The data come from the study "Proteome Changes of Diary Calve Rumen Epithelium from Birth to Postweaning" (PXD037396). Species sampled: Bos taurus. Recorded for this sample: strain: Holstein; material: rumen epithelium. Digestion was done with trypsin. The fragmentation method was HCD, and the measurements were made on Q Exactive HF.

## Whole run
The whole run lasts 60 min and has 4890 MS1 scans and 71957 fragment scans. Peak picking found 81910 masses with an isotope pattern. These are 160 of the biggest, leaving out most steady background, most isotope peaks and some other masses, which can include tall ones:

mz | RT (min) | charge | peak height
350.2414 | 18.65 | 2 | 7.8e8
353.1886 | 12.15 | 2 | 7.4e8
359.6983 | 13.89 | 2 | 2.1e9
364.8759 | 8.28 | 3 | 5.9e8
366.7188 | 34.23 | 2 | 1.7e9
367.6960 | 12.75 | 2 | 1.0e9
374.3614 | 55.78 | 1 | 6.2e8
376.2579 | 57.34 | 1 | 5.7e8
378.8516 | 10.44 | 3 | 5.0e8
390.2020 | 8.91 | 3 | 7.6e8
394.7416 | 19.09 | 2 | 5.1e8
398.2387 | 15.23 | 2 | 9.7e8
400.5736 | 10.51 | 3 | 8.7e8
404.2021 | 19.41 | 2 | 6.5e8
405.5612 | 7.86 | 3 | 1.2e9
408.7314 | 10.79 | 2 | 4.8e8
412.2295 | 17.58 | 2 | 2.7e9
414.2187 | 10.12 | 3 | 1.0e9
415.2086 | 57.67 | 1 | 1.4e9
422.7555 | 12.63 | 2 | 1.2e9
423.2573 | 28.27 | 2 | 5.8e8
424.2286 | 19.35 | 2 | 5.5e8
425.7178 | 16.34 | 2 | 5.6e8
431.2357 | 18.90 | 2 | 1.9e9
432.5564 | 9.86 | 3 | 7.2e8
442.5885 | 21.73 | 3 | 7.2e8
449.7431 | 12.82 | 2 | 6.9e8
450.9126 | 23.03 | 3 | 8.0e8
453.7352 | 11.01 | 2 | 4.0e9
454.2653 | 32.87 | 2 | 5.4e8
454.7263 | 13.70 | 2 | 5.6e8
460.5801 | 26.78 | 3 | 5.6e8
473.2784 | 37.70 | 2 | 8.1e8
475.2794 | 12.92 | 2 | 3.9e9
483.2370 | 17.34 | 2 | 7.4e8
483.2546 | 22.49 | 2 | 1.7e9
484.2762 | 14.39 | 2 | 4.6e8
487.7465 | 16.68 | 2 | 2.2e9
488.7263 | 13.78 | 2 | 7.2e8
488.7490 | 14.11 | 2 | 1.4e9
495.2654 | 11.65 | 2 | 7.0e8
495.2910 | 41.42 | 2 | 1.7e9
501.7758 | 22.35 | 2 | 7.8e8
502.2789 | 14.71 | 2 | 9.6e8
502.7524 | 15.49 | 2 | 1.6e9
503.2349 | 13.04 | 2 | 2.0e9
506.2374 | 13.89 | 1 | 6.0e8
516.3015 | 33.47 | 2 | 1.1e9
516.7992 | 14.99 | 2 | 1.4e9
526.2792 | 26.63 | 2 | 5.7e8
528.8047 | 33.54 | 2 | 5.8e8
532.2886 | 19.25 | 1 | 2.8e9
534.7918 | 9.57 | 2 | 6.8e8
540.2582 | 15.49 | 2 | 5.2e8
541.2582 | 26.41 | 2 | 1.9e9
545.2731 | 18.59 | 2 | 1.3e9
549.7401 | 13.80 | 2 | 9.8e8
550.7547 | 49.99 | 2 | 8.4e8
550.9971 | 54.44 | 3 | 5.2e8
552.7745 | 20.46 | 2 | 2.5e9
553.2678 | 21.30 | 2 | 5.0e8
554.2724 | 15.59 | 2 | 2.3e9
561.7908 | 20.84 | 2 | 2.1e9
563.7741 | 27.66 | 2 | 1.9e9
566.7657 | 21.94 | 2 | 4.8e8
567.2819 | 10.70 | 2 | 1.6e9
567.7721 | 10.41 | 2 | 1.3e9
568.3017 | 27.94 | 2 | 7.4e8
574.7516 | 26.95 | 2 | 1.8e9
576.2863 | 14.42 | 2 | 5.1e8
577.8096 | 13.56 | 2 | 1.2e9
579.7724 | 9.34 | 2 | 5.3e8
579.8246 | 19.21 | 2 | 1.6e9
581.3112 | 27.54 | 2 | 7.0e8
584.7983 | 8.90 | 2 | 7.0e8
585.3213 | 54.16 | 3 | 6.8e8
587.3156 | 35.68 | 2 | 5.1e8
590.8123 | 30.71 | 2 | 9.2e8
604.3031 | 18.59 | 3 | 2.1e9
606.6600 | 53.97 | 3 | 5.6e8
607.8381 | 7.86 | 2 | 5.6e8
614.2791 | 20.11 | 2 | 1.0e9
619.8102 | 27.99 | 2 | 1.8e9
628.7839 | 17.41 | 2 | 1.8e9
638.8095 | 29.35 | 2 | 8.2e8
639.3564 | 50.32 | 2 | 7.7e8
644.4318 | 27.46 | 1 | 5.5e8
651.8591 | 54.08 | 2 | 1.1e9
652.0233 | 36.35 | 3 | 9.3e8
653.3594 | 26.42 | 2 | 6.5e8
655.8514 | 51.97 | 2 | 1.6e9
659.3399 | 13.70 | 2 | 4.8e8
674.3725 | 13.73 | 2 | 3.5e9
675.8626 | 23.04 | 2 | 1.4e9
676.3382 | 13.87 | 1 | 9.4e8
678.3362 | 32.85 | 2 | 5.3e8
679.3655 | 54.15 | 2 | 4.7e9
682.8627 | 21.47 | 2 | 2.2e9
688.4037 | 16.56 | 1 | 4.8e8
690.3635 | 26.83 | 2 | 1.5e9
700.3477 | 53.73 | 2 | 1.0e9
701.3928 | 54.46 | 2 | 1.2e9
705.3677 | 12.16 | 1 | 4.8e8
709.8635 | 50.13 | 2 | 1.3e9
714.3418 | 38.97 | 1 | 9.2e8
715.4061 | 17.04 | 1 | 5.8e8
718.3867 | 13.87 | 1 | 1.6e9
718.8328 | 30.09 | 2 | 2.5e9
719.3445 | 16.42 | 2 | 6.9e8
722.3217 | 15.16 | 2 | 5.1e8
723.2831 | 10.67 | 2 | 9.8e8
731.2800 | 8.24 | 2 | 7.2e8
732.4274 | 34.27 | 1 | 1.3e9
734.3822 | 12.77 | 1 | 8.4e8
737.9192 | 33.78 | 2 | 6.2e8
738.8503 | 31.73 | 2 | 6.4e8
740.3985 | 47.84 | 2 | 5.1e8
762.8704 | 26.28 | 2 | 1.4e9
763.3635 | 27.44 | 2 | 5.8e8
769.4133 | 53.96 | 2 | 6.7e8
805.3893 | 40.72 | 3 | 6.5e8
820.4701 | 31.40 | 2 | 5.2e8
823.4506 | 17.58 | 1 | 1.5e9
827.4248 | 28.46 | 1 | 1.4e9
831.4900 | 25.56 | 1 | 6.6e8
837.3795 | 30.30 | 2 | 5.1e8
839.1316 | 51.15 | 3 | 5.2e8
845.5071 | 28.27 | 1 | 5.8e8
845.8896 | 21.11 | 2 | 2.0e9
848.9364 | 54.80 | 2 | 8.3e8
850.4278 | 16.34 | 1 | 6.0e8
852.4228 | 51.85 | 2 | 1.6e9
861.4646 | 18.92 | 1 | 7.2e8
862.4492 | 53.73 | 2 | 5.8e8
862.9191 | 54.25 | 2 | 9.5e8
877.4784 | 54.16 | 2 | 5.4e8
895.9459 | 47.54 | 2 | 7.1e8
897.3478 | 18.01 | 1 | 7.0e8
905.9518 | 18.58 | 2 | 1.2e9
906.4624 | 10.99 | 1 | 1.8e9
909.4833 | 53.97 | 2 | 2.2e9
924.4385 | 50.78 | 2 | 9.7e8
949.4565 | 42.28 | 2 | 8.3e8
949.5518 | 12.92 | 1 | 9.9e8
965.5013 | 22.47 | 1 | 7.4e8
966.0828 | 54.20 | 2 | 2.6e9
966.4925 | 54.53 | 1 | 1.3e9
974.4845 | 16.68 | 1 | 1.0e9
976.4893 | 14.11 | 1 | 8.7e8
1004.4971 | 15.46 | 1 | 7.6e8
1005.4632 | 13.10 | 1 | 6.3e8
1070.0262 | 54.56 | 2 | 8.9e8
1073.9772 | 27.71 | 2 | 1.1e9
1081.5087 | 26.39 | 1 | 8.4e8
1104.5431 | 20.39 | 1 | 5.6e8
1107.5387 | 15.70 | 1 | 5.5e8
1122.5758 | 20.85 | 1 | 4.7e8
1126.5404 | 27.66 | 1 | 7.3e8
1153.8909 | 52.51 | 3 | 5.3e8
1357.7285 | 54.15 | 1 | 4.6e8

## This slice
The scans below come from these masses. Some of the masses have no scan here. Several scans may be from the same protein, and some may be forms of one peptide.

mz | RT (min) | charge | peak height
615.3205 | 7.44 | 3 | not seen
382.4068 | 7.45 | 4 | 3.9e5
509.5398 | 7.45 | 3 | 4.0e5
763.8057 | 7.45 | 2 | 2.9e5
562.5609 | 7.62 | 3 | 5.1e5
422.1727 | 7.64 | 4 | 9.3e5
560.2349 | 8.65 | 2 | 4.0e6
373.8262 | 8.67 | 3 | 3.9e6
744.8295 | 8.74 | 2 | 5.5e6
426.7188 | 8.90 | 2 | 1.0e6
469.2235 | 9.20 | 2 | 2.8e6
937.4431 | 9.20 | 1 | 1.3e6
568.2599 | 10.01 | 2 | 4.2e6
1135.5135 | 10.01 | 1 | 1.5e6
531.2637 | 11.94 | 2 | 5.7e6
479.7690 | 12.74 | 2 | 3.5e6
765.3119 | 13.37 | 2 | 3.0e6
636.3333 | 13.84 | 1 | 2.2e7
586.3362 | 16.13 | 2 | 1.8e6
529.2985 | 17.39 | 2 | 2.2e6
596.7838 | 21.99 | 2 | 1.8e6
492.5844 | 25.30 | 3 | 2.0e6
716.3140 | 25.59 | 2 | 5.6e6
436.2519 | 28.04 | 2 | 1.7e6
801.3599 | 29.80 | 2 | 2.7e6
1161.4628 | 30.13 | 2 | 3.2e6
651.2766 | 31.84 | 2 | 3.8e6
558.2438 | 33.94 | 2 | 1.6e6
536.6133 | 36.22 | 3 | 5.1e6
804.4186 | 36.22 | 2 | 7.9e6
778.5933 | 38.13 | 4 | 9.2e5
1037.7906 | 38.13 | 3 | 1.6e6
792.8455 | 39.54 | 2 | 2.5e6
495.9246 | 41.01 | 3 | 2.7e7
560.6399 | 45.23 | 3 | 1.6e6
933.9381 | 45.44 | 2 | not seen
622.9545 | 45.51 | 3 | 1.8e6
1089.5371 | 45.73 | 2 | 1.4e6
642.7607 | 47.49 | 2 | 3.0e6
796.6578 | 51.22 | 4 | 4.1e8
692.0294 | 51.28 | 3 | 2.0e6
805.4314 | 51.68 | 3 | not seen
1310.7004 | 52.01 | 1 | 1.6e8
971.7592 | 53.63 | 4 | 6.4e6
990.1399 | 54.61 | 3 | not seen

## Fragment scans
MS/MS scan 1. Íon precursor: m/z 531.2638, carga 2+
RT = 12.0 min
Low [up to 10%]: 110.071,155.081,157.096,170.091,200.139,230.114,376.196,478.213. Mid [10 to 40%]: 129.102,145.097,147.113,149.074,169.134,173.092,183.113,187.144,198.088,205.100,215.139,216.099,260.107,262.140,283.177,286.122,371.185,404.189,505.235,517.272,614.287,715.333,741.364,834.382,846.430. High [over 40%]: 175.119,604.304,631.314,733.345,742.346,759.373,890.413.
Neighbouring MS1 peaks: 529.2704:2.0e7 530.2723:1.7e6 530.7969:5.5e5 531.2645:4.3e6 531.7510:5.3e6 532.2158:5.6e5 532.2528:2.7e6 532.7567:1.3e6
Ranking: {"GGTIEVENSR": 0.99}
Protein: Desmocollin-3 (DSC3, Q28060)
Interpreted peaks: y(6) = 733.345, y(1) = 175.119, y(5) = 604.304, y(4) = 505.235, y(7) = 846.430, b(3) = 216.099, y(6)-H2O = 715.333, b(3)-H2O = 198.088, y(3) = 376.196

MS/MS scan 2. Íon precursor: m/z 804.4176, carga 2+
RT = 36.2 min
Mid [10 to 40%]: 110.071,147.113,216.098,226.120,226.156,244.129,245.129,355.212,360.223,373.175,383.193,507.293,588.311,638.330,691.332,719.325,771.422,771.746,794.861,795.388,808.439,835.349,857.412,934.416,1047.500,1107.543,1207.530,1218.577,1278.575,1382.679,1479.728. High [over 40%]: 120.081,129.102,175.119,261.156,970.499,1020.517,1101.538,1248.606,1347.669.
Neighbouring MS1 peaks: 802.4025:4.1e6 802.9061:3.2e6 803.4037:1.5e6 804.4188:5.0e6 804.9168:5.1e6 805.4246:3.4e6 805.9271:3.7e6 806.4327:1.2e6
Ranking: {"KPFQSPDGIMFVNK": 0.99}
Protein: SPINK5 protein (SPINK5, A6QQG1)
Interpreted peaks: y(2) = 261.156, b(10) = 1101.538, b(9) = 970.499, b(11) = 1248.606, y(1)-H2O = 129.102, immonium F = 120.081, b(12) = 1347.669, y(9) = 1020.517, y(10) = 1107.543, y(1) = 147.113, y(2)-NH3 = 244.129, b(2) = 226.156, y(3) = 360.223, y(13) = 1479.728, y(5) = 638.330, y(4) = 507.293, b(3)-H2O = 355.212, int. PDGI = 383.193, y(7) = 808.439, b(5) = 588.311, y(12) = 1382.679, int. PF = 245.129, b(8) = 857.412, int. QS = 216.098, y(11)-NH3 = 1218.577

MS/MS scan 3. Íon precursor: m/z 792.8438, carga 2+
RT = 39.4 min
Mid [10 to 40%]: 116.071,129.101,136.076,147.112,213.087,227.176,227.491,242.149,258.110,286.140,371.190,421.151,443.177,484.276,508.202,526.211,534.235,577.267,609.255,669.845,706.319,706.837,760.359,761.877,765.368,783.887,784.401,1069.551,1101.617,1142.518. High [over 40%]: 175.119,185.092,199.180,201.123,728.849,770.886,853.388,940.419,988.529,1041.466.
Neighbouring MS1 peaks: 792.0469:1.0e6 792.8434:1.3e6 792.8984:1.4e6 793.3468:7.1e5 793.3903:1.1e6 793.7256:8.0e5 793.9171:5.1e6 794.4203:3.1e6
Ranking: {"[Gln->pyro-Glu]-QTETTTSFEELC[Carbamidomethyl]R": 0.99}
Protein: SPINK5 protein (SPINK5, A6QQG1)
Interpreted peaks: y(7) = 940.419, y(8) = 1041.466, y(1) = 175.119, y(6) = 853.388, a(2) = 185.092, b(5)-H2O = 526.211, y(5) = 706.319, y(9) = 1142.518, b(2) = 213.087, b(4) = 443.177

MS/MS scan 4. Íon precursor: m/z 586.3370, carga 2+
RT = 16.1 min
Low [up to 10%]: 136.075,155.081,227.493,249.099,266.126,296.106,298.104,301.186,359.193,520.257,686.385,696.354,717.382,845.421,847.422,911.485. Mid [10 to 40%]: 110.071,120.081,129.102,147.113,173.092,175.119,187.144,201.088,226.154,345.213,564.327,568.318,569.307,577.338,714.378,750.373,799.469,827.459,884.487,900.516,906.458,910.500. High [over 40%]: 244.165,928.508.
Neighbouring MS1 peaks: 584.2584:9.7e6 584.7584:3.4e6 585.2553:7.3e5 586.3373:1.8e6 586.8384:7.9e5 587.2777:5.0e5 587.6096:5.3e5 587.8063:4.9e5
Ranking: {"TLDREVITPK": 0.90}
Protein: Desmocollin-3 (DSC3, Q28060)
Interpreted peaks: y(2) = 244.165, b(8) = 928.508, b(7) = 827.459, b(8)-H2O = 910.500, y(1) = 147.113, y(1)-H2O = 129.102, y(2)-H2O = 226.154, b(6) = 714.378, a(8) = 900.516, precursor-H2O++ = 577.338, a(7) = 799.469, y(3) = 345.213, a(2) = 187.144, b(8)-NH3 = 911.485, a(6) = 686.385

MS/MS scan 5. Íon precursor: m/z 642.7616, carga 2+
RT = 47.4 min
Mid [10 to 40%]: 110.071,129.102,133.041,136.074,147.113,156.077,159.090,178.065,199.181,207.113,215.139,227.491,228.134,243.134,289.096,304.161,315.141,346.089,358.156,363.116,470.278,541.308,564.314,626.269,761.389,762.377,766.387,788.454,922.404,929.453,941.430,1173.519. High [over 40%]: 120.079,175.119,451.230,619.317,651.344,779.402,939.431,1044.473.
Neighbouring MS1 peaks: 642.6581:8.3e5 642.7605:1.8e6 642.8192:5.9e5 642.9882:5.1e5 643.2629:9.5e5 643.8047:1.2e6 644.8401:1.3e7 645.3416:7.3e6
Ranking: {"C[Pyro-carbamidomethyl]AMC[Carbamidomethyl]QSIFER": 0.70, "something else": 0.30}
Protein: SPINK5 protein (SPINK5, A6QQG1), if the peptide is right
Interpreted peaks: y(5) = 651.344, y(1) = 175.119, y(3) = 451.230, y(6) = 779.402, immonium F = 120.079, y(7) = 939.431, y(6)-NH3 = 762.377, y(4) = 564.314, int. C[Carbamidomethyl]Q = 289.096, y(2) = 304.161, b(3) = 346.089, int. AMC[Carbamidomethyl] = 363.116, y(6)-H2O = 761.389, y(7)-NH3 = 922.404

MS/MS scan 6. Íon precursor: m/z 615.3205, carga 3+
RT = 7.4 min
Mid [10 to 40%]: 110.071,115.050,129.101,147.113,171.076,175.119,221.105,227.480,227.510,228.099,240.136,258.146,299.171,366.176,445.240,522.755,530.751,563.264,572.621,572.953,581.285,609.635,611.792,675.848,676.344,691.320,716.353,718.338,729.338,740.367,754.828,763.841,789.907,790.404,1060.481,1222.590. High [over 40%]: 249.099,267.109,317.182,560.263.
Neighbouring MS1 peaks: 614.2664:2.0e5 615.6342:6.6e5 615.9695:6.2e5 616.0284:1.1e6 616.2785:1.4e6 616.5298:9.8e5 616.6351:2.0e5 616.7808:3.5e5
Ranking: no reliable match

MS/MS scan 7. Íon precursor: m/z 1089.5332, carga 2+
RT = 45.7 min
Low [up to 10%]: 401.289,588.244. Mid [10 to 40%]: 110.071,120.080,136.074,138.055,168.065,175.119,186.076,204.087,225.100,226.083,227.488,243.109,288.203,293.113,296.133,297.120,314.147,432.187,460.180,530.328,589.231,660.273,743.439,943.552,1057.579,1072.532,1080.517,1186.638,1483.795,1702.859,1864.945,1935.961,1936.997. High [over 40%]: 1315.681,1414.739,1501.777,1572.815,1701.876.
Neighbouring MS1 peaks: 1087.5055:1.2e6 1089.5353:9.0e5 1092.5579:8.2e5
Ranking: {"QNAYEASVEENTVNVEILR": 0.99}
Protein: Desmocollin-3 (DSC3, Q28060)
Interpreted peaks: y(11) = 1315.681, y(13) = 1501.777, y(14) = 1572.815, y(15) = 1701.876, y(12) = 1414.739, y(10) = 1186.638, b(3) = 314.147, b(2) = 243.109, precursor-H2O++ = 1080.517, b(4)-NH3 = 460.180, y(6) = 743.439, y(1) = 175.119, b(3)-NH3 = 297.120, b(5)-NH3 = 589.231, y(16) = 1864.945, immonium Y = 136.074, int. YE = 293.113, y(8) = 943.552, y(17) = 1935.961, b(2)-H2O = 225.100, b(3)-H2O = 296.133, y(4) = 530.328, y(13)-H2O = 1483.795, b(2)-NH3 = 226.083, b(6)-NH3 = 660.273, y(2) = 288.203, y(3) = 401.289, b(5)-H2O = 588.244

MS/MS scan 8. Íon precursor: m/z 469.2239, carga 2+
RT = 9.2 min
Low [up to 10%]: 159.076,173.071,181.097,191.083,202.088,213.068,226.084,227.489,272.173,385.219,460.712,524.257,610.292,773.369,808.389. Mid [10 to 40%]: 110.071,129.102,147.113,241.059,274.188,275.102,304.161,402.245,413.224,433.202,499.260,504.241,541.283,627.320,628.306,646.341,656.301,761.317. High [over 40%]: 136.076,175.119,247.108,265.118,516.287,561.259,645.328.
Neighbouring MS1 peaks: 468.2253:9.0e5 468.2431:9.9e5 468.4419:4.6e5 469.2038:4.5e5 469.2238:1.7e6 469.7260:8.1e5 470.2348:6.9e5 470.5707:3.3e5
Ranking: {"EYENQVR": 0.99}
Protein: SPINK5 protein (SPINK5, A6QQG1)
Interpreted peaks: y(1) = 175.119, y(5) = 645.328, y(4) = 516.287, immonium Y = 136.076, a(2) = 265.118, y(2) = 274.188, y(5)-NH3 = 628.306, y(5)-H2O = 627.320, y(3) = 402.245, y(4)-NH3 = 499.260, b(2)-H2O = 275.102, precursor-NH3++ = 460.712, y(3)-NH3 = 385.219, y(6) = 808.389

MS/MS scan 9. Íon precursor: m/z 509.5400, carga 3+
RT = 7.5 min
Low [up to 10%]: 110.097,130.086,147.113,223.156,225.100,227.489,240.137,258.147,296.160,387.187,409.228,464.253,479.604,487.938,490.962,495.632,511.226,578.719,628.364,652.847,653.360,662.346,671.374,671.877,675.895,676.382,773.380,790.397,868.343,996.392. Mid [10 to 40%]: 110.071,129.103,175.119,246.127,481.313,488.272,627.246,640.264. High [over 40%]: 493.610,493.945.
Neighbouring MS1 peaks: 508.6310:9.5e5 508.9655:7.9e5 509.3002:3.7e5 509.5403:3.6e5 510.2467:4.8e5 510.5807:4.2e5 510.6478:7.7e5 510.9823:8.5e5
Ranking: {"C[Carbamidomethyl]IPC[Carbamidomethyl]QC[Carbamidomethyl]HGHSDR": 0.90}
Protein: Laminin subunit alpha-5 (LAMA5, A0A3Q1MA79)
Interpreted peaks: a(2) = 246.127, y(1) = 175.119, immonium H = 110.071, y(10)++ = 627.246, y(9)++ = 578.719, y(7) = 868.343

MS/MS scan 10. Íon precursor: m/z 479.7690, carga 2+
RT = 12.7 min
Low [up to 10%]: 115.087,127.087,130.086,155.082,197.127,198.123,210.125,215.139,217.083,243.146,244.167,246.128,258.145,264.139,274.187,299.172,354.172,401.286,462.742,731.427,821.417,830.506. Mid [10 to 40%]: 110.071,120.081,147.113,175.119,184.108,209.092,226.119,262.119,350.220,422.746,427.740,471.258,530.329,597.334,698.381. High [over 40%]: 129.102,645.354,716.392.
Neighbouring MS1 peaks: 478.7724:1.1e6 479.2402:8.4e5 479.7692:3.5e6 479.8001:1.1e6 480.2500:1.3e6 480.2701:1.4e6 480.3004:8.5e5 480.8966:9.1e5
Ranking: {"NKADEILR": 0.99}
Protein: SPINK5 protein (SPINK5, A6QQG1)
Interpreted peaks: y(6) = 716.392, y(5) = 645.354, y(1) = 175.119, y(4) = 530.329, b(2)-NH3 = 226.119, y(7)++ = 422.746, precursor-NH3++ = 471.258, y(6)-H2O = 698.381, b(2) = 243.146, y(3) = 401.286

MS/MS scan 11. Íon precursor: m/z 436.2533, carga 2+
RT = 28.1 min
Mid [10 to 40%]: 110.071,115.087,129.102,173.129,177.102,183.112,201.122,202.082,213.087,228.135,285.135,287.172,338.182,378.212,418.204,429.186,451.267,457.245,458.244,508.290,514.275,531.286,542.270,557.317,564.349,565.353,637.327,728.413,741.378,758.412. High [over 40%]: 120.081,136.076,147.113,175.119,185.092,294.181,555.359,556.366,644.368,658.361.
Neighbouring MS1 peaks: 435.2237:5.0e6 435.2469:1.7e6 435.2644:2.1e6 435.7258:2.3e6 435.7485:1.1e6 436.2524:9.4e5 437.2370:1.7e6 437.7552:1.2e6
Ranking: {"LNLLQDR": 0.98}
Protein: Laminin subunit alpha-5 (LAMA5, A0A3Q1MA79)
Interpreted peaks: y(1) = 175.119, y(5) = 644.368, y(3) = 418.204, b(2) = 228.135, y(6) = 758.412, y(4) = 531.286, b(5)-H2O = 564.349, y(6)-NH3 = 741.378

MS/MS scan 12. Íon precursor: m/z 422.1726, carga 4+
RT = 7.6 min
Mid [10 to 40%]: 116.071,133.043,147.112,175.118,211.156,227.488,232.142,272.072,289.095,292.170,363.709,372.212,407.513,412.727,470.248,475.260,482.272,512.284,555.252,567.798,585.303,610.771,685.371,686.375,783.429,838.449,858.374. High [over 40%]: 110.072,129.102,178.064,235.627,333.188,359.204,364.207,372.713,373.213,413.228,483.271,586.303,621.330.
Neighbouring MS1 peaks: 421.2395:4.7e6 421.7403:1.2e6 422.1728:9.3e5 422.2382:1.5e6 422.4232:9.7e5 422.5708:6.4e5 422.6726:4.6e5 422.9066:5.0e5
Ranking: {"C[Carbamidomethyl]QC[Carbamidomethyl]QGGHC[Carbamidomethyl]DLHTGR": 0.99}
Protein: Laminin subunit alpha-5 (LAMA5, A0A3Q1MA79)
Interpreted peaks: immonium H = 110.072, y(3) = 333.188, y(4)++ = 235.627, a(1) = 133.043, y(5)++ = 292.170, y(1) = 175.118, y(7) = 858.374, y(10)++ = 555.252, y(4) = 470.248, b(2)-NH3 = 272.072, y(11)-NH3++ = 610.771, b(2) = 289.095, y(2) = 232.142

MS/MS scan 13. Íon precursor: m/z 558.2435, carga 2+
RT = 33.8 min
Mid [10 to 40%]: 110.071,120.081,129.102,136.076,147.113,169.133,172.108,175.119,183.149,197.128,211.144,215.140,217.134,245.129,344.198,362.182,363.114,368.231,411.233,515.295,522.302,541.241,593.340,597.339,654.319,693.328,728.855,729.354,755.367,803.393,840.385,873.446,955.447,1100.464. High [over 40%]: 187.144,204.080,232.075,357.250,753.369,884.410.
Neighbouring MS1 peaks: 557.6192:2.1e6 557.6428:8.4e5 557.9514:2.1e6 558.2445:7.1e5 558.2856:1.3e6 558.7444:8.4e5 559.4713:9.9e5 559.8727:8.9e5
Ranking: {"C[Carbamidomethyl]AMC[Carbamidomethyl]ASLFR": 0.99}
Protein: SPINK5 protein (SPINK5, A6QQG1)
Interpreted peaks: y(7) = 884.410, a(2) = 204.080, y(6) = 753.369, b(2) = 232.075, y(1) = 175.119, y(5) = 593.340, immonium F = 120.081, y(8) = 955.447, y(4) = 522.302, b(3) = 363.114

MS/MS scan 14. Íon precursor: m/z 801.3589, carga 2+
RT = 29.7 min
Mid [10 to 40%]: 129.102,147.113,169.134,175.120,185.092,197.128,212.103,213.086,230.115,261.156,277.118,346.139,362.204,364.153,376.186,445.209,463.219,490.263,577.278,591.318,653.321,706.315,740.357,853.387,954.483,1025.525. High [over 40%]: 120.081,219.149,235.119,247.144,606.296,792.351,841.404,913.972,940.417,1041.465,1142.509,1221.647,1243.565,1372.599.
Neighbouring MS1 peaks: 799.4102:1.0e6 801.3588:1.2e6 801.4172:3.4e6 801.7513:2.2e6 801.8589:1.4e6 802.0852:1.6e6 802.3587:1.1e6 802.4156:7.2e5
Compared with scan 3, the neutral mass is about 17.03 Da heavier. The peaks in common include scan 3's y(1), y(5), y(6), y(7), y(8) and y(9). Shifted by that mass: that scan's b(2) to 230.115.
Ranking: {"QTETTTSFEELC[Carbamidomethyl]R": 0.99}
Protein: SPINK5 protein (SPINK5, A6QQG1)
Interpreted peaks: y(7) = 940.417, y(8) = 1041.465, immonium F = 120.081, y(9) = 1142.509, y(10) = 1243.565, precursor-H2O++ = 792.351, y(11) = 1372.599, y(6) = 853.387, b(2)-H2O = 212.103, y(1) = 175.120, y(5) = 706.315, b(2) = 230.115, b(2)-NH3 = 213.086, y(4) = 577.278
Looks chimeric with: VFESLPHENKPVALTSYQTNK (3+, m/z 801.42): y(1) = 147.113, b(2) = 247.144, y(2) = 261.156, y(3) = 362.204, b(3) = 376.186, b(4) = 463.219, y(4) = 490.263, y(5) = 653.321, y(6) = 740.357, y(7) = 841.404, y(8) = 954.483, y(9) = 1025.525, y(11) = 1221.647

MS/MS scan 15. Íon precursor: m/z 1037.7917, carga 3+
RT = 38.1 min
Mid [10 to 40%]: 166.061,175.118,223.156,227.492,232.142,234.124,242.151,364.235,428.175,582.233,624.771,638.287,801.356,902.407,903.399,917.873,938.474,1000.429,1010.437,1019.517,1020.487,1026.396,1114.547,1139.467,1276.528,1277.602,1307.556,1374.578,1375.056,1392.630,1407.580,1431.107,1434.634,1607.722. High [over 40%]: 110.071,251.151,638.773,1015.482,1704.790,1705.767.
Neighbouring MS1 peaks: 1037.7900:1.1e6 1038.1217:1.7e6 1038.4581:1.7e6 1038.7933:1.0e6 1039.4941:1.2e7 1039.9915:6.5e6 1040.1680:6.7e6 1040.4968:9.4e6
Ranking: {"LHLC[Carbamidomethyl]NQDEEHMPSQDYVLTYNYEGR": 0.99}
Protein: Desmocollin-3 (DSC3, Q28060)
Interpreted peaks: y(14) = 1704.790, b(2) = 251.151, y(8) = 1015.482, immonium H = 110.071, b(10)++ = 638.773, y(7) = 902.407, b(9) = 1139.467, y(10) = 1277.602, y(23)++ = 1431.107, b(3) = 364.235, y(9) = 1114.547, a(2) = 223.156, b(11) = 1407.580, y(6) = 801.356, y(11) = 1392.630, y(5) = 638.287, b(10) = 1276.528, b(8) = 1010.437, b(15)++ = 917.873, y(22)++ = 1374.578, y(2) = 232.142, y(13) = 1607.722, y(1) = 175.118, int. PSQD = 428.175

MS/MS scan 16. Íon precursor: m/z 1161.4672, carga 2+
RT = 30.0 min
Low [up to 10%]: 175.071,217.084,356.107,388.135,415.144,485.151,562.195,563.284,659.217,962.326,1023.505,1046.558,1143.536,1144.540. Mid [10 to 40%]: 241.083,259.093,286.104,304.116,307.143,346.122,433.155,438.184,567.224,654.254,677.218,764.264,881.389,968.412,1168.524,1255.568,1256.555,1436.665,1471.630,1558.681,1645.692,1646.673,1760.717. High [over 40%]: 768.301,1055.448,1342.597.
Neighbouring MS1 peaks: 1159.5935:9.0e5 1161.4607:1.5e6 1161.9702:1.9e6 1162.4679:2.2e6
Ranking: {"SSEEEDSSESSISSLNSEMC[Carbamidomethyl]K": 0.99}
Protein: SPINK5 protein (SPINK5, A6QQG1)
Interpreted peaks: y(9) = 1055.448, y(12) = 1342.597, y(6) = 768.301, y(5) = 654.254, y(8) = 968.412, y(11) = 1255.568, y(2) = 307.143, y(10) = 1168.524, b(3)-H2O = 286.104, y(3) = 438.184, y(14) = 1558.681, y(7) = 881.389, b(4) = 433.155, y(13) = 1471.630, int. EE = 259.093, y(15) = 1645.692, y(4) = 567.224, y(16) = 1760.717, b(6) = 677.218, int. EE-H2O = 241.083, b(3) = 304.116, int. SEE = 346.122, b(7) = 764.264, b(6)-H2O = 659.217, b(5) = 562.195, b(9)-H2O = 962.326, b(2) = 175.071, int. EEE = 388.135, b(4)-H2O = 415.144

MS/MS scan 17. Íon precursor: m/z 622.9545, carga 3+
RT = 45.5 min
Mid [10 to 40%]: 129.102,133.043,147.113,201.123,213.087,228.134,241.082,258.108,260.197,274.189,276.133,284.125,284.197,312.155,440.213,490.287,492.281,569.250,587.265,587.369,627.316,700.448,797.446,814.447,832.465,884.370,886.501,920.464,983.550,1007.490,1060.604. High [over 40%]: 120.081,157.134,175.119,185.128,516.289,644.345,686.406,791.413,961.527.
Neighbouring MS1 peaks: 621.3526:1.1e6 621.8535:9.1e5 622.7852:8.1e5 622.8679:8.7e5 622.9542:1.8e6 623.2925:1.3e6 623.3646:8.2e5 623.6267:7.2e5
Ranking: {"ETVQELC[Carbamidomethyl]SEFQNQVR": 0.90}
Protein: SPINK5 protein (SPINK5, A6QQG1)
Interpreted peaks: y(6) = 791.413, y(5) = 644.345, y(4) = 516.289, immonium F = 120.081, y(1) = 175.119, y(8) = 1007.490, b(5)-H2O = 569.250, int. QE = 258.108, int. FQ = 276.133, b(4)-H2O = 440.213, y(5)-NH3 = 627.316, y(7) = 920.464, y(2) = 274.189, immonium C(cam) = 133.043, b(2)-H2O = 213.087, b(5) = 587.265, b(3)-H2O = 312.155, int. TV = 201.123, int. VQ = 228.134
Looks chimeric with: ALVFQPVTELK (2+, m/z 622.86): y(1) = 147.113, b(2) = 185.128, y(2) = 260.197, b(3) = 284.197, y(4) = 490.287, y(6) = 686.406, y(9) = 1060.604

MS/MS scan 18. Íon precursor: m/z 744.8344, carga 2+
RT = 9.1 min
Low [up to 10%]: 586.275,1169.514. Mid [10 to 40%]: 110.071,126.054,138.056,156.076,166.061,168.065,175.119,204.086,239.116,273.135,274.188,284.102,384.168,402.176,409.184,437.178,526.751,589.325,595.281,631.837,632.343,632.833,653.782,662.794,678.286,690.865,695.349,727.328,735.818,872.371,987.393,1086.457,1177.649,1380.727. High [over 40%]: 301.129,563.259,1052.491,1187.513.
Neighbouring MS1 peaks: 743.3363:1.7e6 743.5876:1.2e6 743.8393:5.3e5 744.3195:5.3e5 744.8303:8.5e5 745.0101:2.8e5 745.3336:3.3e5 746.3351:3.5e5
Ranking: {"SPDHPLDSPHAC[Carbamidomethyl]R": 0.90}
Protein: Laminin subunit alpha-5 (LAMA5, A0A3Q1MA79)
Interpreted peaks: y(9) = 1052.491, immonium H = 110.071, y(6) = 727.328, y(1) = 175.119, a(4) = 409.184, y(10)++ = 595.281, b(4) = 437.178, y(9)++ = 526.751, y(10)-H2O++ = 586.275

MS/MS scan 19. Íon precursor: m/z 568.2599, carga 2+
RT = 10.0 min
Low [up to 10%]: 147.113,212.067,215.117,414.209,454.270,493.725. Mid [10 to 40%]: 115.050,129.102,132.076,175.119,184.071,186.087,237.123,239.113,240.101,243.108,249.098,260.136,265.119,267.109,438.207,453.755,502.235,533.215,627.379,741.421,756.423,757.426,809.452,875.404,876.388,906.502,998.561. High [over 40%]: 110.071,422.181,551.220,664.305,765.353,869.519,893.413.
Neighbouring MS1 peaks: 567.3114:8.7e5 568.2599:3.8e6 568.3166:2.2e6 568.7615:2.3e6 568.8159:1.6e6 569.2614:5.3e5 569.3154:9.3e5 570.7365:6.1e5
Ranking: {"GGQQTLESC[Carbamidomethyl]R": 0.99}
Protein: Desmocollin-3 (DSC3, Q28060)
Interpreted peaks: y(6) = 765.353, y(5) = 664.305, y(4) = 551.220, y(7) = 893.413, y(3) = 422.181, b(3) = 243.108, y(1) = 175.119, y(7)-NH3 = 876.388, b(2) = 115.050, y(7)-H2O = 875.404, y(8)-H2O++ = 502.235, int. GQ = 186.087, y(7)-H2O++ = 438.207, y(4)-H2O = 533.215, a(3) = 215.117

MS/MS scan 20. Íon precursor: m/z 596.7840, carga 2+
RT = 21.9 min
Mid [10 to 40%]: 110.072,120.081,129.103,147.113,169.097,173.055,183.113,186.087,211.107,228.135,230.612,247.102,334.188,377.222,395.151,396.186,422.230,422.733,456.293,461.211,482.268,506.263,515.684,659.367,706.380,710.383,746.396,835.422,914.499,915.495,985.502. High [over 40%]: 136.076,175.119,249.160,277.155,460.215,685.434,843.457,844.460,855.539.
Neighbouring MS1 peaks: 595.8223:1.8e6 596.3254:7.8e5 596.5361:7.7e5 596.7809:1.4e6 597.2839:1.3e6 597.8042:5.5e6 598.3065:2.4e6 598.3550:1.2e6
Ranking: {"N[Deamidated]GGQESIEMVK": 0.85, "something else": 0.15}
Protein: Desmocollin-3 (DSC3, Q28060)
Interpreted peaks: y(1) = 147.113, y(7) = 835.422, y(6) = 706.380, b(2) = 173.055, y(1)-H2O = 129.103, y(4) = 506.263, y(3) = 377.222

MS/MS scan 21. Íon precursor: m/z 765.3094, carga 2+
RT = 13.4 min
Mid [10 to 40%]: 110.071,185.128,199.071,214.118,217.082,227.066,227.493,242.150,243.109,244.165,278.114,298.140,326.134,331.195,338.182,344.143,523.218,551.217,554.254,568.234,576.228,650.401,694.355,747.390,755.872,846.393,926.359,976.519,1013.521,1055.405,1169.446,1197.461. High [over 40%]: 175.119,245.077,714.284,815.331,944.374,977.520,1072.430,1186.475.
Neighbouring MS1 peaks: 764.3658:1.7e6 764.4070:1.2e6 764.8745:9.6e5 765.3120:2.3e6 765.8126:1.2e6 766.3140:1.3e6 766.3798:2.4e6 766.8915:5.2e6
Ranking: {"EDVNQETC[Carbamidomethyl]SEYR": 0.99}
Protein: SPINK5 protein (SPINK5, A6QQG1)
Interpreted peaks: y(7) = 944.374, y(6) = 815.331, b(2) = 245.077, y(9) = 1186.475, y(1) = 175.119, y(8) = 1072.430, y(5) = 714.284, y(2) = 338.182, y(4) = 554.254, b(2)-H2O = 227.066, y(8)-NH3 = 1055.405, y(9)-NH3 = 1169.446, a(2) = 217.082, int. NQ = 243.109, y(7)-H2O = 926.359, int. VN = 214.118, b(3)-H2O = 326.134, b(3) = 344.143, b(5)-H2O = 568.234

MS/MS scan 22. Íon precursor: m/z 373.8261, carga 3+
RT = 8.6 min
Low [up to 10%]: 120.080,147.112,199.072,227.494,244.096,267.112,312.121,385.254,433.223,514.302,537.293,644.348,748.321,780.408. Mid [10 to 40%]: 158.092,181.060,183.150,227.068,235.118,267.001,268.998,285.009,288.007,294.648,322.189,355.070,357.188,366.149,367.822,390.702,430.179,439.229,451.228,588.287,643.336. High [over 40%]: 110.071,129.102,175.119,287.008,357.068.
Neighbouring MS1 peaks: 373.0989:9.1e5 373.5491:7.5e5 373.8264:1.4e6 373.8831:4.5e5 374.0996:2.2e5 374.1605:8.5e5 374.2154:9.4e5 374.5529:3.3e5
Ranking: {"QDQC[Carbamidomethyl]HEFR": 0.99}
Protein: SPINK5 protein (SPINK5, A6QQG1)
Interpreted peaks: y(1) = 175.119, immonium H = 110.071, y(3) = 451.228, y(6)-NH3++ = 430.179, y(2) = 322.189, y(4)++ = 294.648, y(4) = 588.287, y(1)-NH3 = 158.092, y(5)-NH3++ = 366.149, b(2)-NH3 = 227.068, precursor-H2O+++ = 367.822, y(5) = 748.321, b(2) = 244.096, immonium F = 120.080, y(3)-H2O = 433.223

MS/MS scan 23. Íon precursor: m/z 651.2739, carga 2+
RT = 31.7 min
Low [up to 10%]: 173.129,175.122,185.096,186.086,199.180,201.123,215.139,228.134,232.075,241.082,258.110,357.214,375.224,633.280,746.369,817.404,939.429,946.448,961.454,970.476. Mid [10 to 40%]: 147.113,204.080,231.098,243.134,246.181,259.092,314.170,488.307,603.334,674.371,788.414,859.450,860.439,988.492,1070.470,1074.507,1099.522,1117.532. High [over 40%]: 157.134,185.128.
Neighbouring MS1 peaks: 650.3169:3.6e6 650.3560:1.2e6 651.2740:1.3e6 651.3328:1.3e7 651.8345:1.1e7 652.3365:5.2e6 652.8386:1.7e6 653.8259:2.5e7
Ranking: {"C[Carbamidomethyl]AMC[Carbamidomethyl]QSIFER": 0.90}
Protein: SPINK5 protein (SPINK5, A6QQG1)
Interpreted peaks: a(2) = 204.080, y(8) = 1070.470, b(2) = 232.075, y(1) = 175.122, y(7) = 939.429

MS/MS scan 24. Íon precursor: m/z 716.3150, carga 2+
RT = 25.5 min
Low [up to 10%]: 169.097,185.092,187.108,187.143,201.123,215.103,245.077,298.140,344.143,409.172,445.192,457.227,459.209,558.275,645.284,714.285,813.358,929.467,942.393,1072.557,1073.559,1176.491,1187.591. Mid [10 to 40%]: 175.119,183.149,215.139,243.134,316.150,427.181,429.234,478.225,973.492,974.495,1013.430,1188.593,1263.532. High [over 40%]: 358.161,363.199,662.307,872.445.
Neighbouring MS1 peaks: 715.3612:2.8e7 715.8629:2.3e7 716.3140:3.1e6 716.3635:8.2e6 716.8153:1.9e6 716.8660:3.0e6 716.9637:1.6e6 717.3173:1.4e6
Ranking: {"APSYAEVC[Carbamidomethyl]SEYR": 0.90}
Protein: SPINK5 protein (SPINK5, A6QQG1)
Interpreted peaks: y(10) = 1263.532, y(8) = 1013.430, y(1) = 175.119, y(7) = 942.393, y(9) = 1176.491, y(6) = 813.358, y(5) = 714.285, b(2) = 169.097
Looks chimeric with: IEDVTPIPSDSTR (2+, m/z 715.36): b(2) = 243.134, b(3) = 358.161, y(3) = 363.199, b(4) = 457.227, y(4) = 478.225, b(5) = 558.275, y(6) = 662.307, y(8) = 872.445, y(9) = 973.492, y(10) = 1072.557, y(11) = 1187.591

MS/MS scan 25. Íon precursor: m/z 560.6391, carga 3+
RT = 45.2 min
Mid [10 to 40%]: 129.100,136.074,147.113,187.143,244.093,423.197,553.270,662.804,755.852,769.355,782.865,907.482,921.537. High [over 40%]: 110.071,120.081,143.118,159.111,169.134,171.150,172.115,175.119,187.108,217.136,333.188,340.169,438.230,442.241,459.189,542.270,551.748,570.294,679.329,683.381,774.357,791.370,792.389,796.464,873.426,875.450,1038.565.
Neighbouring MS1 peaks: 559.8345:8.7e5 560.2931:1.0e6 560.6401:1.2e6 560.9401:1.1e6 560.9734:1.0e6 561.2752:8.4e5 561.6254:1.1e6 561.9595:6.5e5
Ranking: {"VSVENINQLLQSAHK": 0.99}
Protein: Anamorsin (CIAPIN1, Q5EAC7)
Interpreted peaks: a(2) = 159.111, y(6)-H2O++ = 333.188, y(6) = 683.381, b(2) = 187.108, y(9) = 1038.565, y(7) = 796.464, immonium H = 110.071, y(5) = 570.294, y(4) = 442.241, y(1) = 147.113, y(8)-NH3 = 907.482, y(1)-H2O = 129.100, y(5)-NH3 = 553.270

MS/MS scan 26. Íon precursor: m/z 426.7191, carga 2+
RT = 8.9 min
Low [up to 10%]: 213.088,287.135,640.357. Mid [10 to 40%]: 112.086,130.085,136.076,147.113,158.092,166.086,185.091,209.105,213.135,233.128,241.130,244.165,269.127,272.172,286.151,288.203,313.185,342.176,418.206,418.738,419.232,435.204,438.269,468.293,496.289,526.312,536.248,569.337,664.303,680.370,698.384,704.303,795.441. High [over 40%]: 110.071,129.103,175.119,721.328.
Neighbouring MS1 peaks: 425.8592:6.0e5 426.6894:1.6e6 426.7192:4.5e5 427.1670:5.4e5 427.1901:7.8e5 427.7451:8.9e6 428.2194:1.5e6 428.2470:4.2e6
Ranking: {"[Gln->pyro-Glu]-QTNTHIR": 0.99}
Protein: SPINK5 protein (SPINK5, A6QQG1)
Interpreted peaks: y(1) = 175.119, immonium H = 110.071, y(2) = 288.203, y(4) = 526.312, a(2) = 185.091, y(1)-NH3 = 158.092, precursor-NH3++ = 418.206, immonium R-NH3 = 112.086, y(5) = 640.357, b(2) = 213.088

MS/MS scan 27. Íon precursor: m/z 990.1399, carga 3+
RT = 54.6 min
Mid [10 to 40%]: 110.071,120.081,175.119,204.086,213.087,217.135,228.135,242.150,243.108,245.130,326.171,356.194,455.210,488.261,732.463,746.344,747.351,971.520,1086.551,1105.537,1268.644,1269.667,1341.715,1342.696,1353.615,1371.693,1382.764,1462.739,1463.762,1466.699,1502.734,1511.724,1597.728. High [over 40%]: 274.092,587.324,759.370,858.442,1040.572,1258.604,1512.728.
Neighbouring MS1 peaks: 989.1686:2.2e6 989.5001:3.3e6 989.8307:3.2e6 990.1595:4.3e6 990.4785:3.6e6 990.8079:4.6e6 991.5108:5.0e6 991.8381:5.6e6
Ranking: {"SALQEMGVEAHEAIMIGDDIVGDVGGAQR": 0.90}
Protein: Phospholysine phosphohistidine inorganic pyrophosphate phosphatase (LHPP, Q0VD18)
Interpreted peaks: y(8) = 759.370, y(9) = 858.442, y(13) = 1258.604, y(6) = 587.324, y(5) = 488.261, int. LQ = 242.150, b(14) = 1466.699, int. IM = 245.130, b(13) = 1353.615, immonium H = 110.071, y(11) = 1086.551, y(10) = 971.520, y(14) = 1371.693, b(15) = 1597.728, y(1) = 175.119, y(15) = 1502.734, b(21)++ = 1105.537

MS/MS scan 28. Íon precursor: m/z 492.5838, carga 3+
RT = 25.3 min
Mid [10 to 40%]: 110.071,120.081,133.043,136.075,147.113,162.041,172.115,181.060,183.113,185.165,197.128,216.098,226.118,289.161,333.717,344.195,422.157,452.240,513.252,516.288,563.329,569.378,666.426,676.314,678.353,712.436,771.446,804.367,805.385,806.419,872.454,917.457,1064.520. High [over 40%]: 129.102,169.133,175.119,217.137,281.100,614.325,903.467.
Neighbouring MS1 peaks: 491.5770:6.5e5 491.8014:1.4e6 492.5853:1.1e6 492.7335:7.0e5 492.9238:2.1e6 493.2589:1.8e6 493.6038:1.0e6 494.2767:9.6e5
Ranking: {"SQPVFIQYSNHR": 0.99}
Protein: Polypyrimidine tract-binding protein 3 (LOC534155, A0AAA9T1Y3)
Interpreted peaks: y(1) = 175.119, y(6) = 804.367, immonium H = 110.071, immonium Y = 136.075, y(5) = 676.314, b(2) = 216.098, y(8) = 1064.520, int. PVF = 344.195, y(7) = 917.457, immonium F = 120.081, y(4) = 513.252

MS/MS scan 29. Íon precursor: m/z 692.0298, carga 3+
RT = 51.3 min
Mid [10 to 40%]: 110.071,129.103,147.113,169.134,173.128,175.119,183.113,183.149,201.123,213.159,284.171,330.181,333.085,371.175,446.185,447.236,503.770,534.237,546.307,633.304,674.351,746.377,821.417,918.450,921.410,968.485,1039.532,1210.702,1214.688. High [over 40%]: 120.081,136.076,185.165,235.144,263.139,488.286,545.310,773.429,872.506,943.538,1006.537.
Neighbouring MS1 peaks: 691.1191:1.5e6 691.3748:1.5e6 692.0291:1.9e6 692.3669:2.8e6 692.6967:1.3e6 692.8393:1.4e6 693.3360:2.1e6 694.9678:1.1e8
Ranking: {"VTFLC[Carbamidomethyl]GDAGPLAVGAVVYHK": 0.99}
Protein: LanC-like protein 2 (LANCL2, A0AAF6DMH4)
Interpreted peaks: immonium F = 120.081, int. VY = 263.139, y(7) = 773.429, int. VY-CO = 235.144, y(9) = 943.538, y(8) = 872.506, immonium Y = 136.076, b(9) = 921.410, y(4) = 546.307, b(3)-H2O = 330.181, b(2) = 201.123, a(2) = 173.128, y(3) = 447.236, y(2) = 284.171, immonium H = 110.071, y(1) = 147.113, b(2)-H2O = 183.113, y(12) = 1210.702, int. C[Carbamidomethyl]GD = 333.085, y(1)-H2O = 129.103

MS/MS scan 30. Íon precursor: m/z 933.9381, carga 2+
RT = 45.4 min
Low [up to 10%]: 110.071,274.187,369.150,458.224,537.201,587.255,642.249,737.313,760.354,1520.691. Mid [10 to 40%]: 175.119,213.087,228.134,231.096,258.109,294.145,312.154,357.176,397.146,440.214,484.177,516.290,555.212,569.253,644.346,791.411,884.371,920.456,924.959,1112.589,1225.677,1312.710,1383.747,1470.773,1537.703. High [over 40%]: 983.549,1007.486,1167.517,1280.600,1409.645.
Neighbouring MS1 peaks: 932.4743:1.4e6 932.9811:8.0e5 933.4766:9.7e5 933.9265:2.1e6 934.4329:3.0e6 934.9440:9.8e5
Same neutral mass as scan 17, in a different charge state and at about the same time. Shared peaks include that scan's y(1), y(2), y(4), y(5), y(6), y(7) and y(8).
Ranking: {"ETVQELC[Carbamidomethyl]SEFQNQVR": 0.99}
Protein: SPINK5 protein (SPINK5, A6QQG1)
Interpreted peaks: y(9) = 1167.517, y(10) = 1280.600, y(8) = 1007.486, y(11) = 1409.645, y(6) = 791.411, int. QE = 258.109, y(12) = 1537.703, y(1) = 175.119, b(2)-H2O = 213.087, y(7) = 920.456, b(3)-H2O = 312.154, y(5) = 644.346, int. VQ = 228.134, y(4) = 516.290, b(5)-H2O = 569.253, b(2) = 231.096, int. VQE = 357.176, b(4)-H2O = 440.214, y(2) = 274.187, b(4) = 458.224, y(12)-H2O++ = 760.354

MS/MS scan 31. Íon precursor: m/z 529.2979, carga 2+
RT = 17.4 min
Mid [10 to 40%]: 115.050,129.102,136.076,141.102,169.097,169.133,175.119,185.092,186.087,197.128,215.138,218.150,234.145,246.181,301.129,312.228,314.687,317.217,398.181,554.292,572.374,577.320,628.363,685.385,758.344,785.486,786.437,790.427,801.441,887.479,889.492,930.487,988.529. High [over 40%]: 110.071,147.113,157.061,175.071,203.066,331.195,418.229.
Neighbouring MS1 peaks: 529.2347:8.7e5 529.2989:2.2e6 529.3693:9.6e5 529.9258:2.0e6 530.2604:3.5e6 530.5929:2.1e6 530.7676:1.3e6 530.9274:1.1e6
Ranking: {"GGASGGVGAVVVK": 0.90}
Protein: FOS like 2, AP-1 transcription factor subunit (FOSL2, E1BBZ8)
Interpreted peaks: y(1) = 147.113, y(1)-H2O = 129.102, b(2) = 115.050, y(2) = 246.181, y(6) = 572.374, b(3) = 186.087, y(9) = 785.486
Looks chimeric with: SDPYHTTTGPLSPSK (3+, m/z 529.92): b(2) = 203.066, y(2) = 234.145, y(3) = 331.195, y(4) = 418.229, y(6) = 628.363, y(7) = 685.385, y(8) = 786.437, y(9) = 887.479, y(10) = 988.529

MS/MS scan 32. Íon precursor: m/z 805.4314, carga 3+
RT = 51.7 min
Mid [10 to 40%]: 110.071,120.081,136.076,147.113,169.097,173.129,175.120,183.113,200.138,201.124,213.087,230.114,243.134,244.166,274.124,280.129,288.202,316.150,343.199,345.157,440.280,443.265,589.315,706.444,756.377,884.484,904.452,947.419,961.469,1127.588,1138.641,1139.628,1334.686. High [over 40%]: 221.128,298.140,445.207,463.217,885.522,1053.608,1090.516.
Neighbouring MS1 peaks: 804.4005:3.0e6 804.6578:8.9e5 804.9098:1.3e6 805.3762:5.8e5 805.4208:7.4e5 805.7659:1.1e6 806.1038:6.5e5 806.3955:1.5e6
Ranking: {"RLGFDVSEGEVTAPAPAAC[Carbamidomethyl]LILK": 0.90}
Protein: Phospholysine phosphohistidine inorganic pyrophosphate phosphatase (LHPP, Q0VD18)
Interpreted peaks: int. VSE-H2O = 298.140, y(10) = 1053.608, b(10) = 1090.516, y(8) = 885.522, int. VSE = 316.150, y(8)++ = 443.265, int. AC[Carbamidomethyl]L = 345.157, immonium F = 120.081, y(1) = 147.113, b(15)-H2O++ = 756.377, b(9) = 961.469, b(8) = 904.452, b(5) = 589.315

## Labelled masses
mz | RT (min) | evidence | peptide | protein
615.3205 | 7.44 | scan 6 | unassigned | -
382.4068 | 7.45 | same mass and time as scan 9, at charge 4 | C[Carbamidomethyl]IPC[Carbamidomethyl]QC[Carbamidomethyl]HGHSDR | LAMA5
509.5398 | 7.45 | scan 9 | C[Carbamidomethyl]IPC[Carbamidomethyl]QC[Carbamidomethyl]HGHSDR | LAMA5
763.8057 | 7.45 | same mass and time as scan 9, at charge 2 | C[Carbamidomethyl]IPC[Carbamidomethyl]QC[Carbamidomethyl]HGHSDR | LAMA5
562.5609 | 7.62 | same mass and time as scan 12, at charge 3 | C[Carbamidomethyl]QC[Carbamidomethyl]QGGHC[Carbamidomethyl]DLHTGR | LAMA5
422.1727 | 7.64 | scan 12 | C[Carbamidomethyl]QC[Carbamidomethyl]QGGHC[Carbamidomethyl]DLHTGR | LAMA5
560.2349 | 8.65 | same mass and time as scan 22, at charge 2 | QDQC[Carbamidomethyl]HEFR | SPINK5
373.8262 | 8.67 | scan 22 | QDQC[Carbamidomethyl]HEFR | SPINK5
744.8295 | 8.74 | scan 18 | SPDHPLDSPHAC[Carbamidomethyl]R | LAMA5
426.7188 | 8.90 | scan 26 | [Gln->pyro-Glu]-QTNTHIR | SPINK5
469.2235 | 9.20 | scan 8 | EYENQVR | SPINK5
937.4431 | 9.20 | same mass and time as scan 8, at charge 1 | EYENQVR | SPINK5
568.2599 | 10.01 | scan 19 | GGQQTLESC[Carbamidomethyl]R | DSC3
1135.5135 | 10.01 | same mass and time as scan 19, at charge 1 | GGQQTLESC[Carbamidomethyl]R | DSC3
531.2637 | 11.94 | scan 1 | GGTIEVENSR | DSC3
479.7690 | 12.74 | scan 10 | NKADEILR | SPINK5
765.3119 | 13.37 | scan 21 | EDVNQETC[Carbamidomethyl]SEYR | SPINK5
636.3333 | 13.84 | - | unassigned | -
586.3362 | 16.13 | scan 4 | TLDREVITPK | DSC3
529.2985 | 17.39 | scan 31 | GGASGGVGAVVVK | FOSL2
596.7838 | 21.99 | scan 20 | N[Deamidated]GGQESIEMVK | DSC3
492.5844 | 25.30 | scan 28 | SQPVFIQYSNHR | Polypyrimidine tract-binding protein 3 (A0AAA9T1Y3)
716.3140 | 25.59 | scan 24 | APSYAEVC[Carbamidomethyl]SEYR | SPINK5
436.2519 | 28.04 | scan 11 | LNLLQDR | LAMA5
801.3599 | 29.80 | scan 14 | QTETTTSFEELC[Carbamidomethyl]R | SPINK5
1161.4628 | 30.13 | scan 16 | SSEEEDSSESSISSLNSEMC[Carbamidomethyl]K | SPINK5
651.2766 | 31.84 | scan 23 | C[Carbamidomethyl]AMC[Carbamidomethyl]QSIFER | SPINK5
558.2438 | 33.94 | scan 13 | C[Carbamidomethyl]AMC[Carbamidomethyl]ASLFR | SPINK5
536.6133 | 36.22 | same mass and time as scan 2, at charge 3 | KPFQSPDGIMFVNK | SPINK5
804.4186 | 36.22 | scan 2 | KPFQSPDGIMFVNK | SPINK5
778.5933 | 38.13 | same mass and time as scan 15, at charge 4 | LHLC[Carbamidomethyl]NQDEEHMPSQDYVLTYNYEGR | DSC3
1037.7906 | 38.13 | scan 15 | LHLC[Carbamidomethyl]NQDEEHMPSQDYVLTYNYEGR | DSC3
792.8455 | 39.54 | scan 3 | [Gln->pyro-Glu]-QTETTTSFEELC[Carbamidomethyl]R | SPINK5
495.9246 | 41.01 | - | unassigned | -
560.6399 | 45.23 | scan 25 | VSVENINQLLQSAHK | CIAPIN1
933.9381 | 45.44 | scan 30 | ETVQELC[Carbamidomethyl]SEFQNQVR | SPINK5
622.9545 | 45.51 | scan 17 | ETVQELC[Carbamidomethyl]SEFQNQVR | SPINK5
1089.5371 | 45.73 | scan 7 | QNAYEASVEENTVNVEILR | DSC3
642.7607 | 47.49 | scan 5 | C[Pyro-carbamidomethyl]AMC[Carbamidomethyl]QSIFER (uncertain) | SPINK5, if the peptide is right
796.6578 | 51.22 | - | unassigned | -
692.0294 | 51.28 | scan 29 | VTFLC[Carbamidomethyl]GDAGPLAVGAVVYHK | LANCL2
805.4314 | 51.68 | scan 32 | RLGFDVSEGEVTAPAPAAC[Carbamidomethyl]LILK | LHPP
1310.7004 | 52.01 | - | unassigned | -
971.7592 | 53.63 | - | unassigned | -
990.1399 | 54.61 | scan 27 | SALQEMGVEAHEAIMIGDDIVGDVGGAQR | LHPP

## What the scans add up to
- Scans 1, 4, 7, 15, 19 and 20: 6 peptides of Desmocollin-3 (DSC3, Q28060). These scans cover residues 356-374, 532-541, 773-793, 806-815 and 833-857 of its 896 residues.
- Scans 2, 3, 8, 10, 13, 14, 16, 17, 21, 22, 23, 24, 26 and 30: 12 peptides of SPINK5 protein (SPINK5, A6QQG1). These scans cover residues 23-34, 49-62, 164-170, 211-218, 295-306, 361-373, 497-511, 536-544, 846-853, 882-891, 1005-1025 and 1066-1072 of its 1091 residues. Scan 5 may belong here too.
- Scans 9, 11, 12 and 18: 4 peptides of Laminin subunit alpha-5 (LAMA5, A0A3Q1MA79). These scans cover residues 409-421, 1851-1862, 2108-2121 and 2688-2694 of its 3686 residues.
- Scans 27 and 32: 2 peptides of Phospholysine phosphohistidine inorganic pyrophosphate phosphatase (LHPP, Q0VD18). These scans cover residues 70-92 and 197-225 of its 270 residues.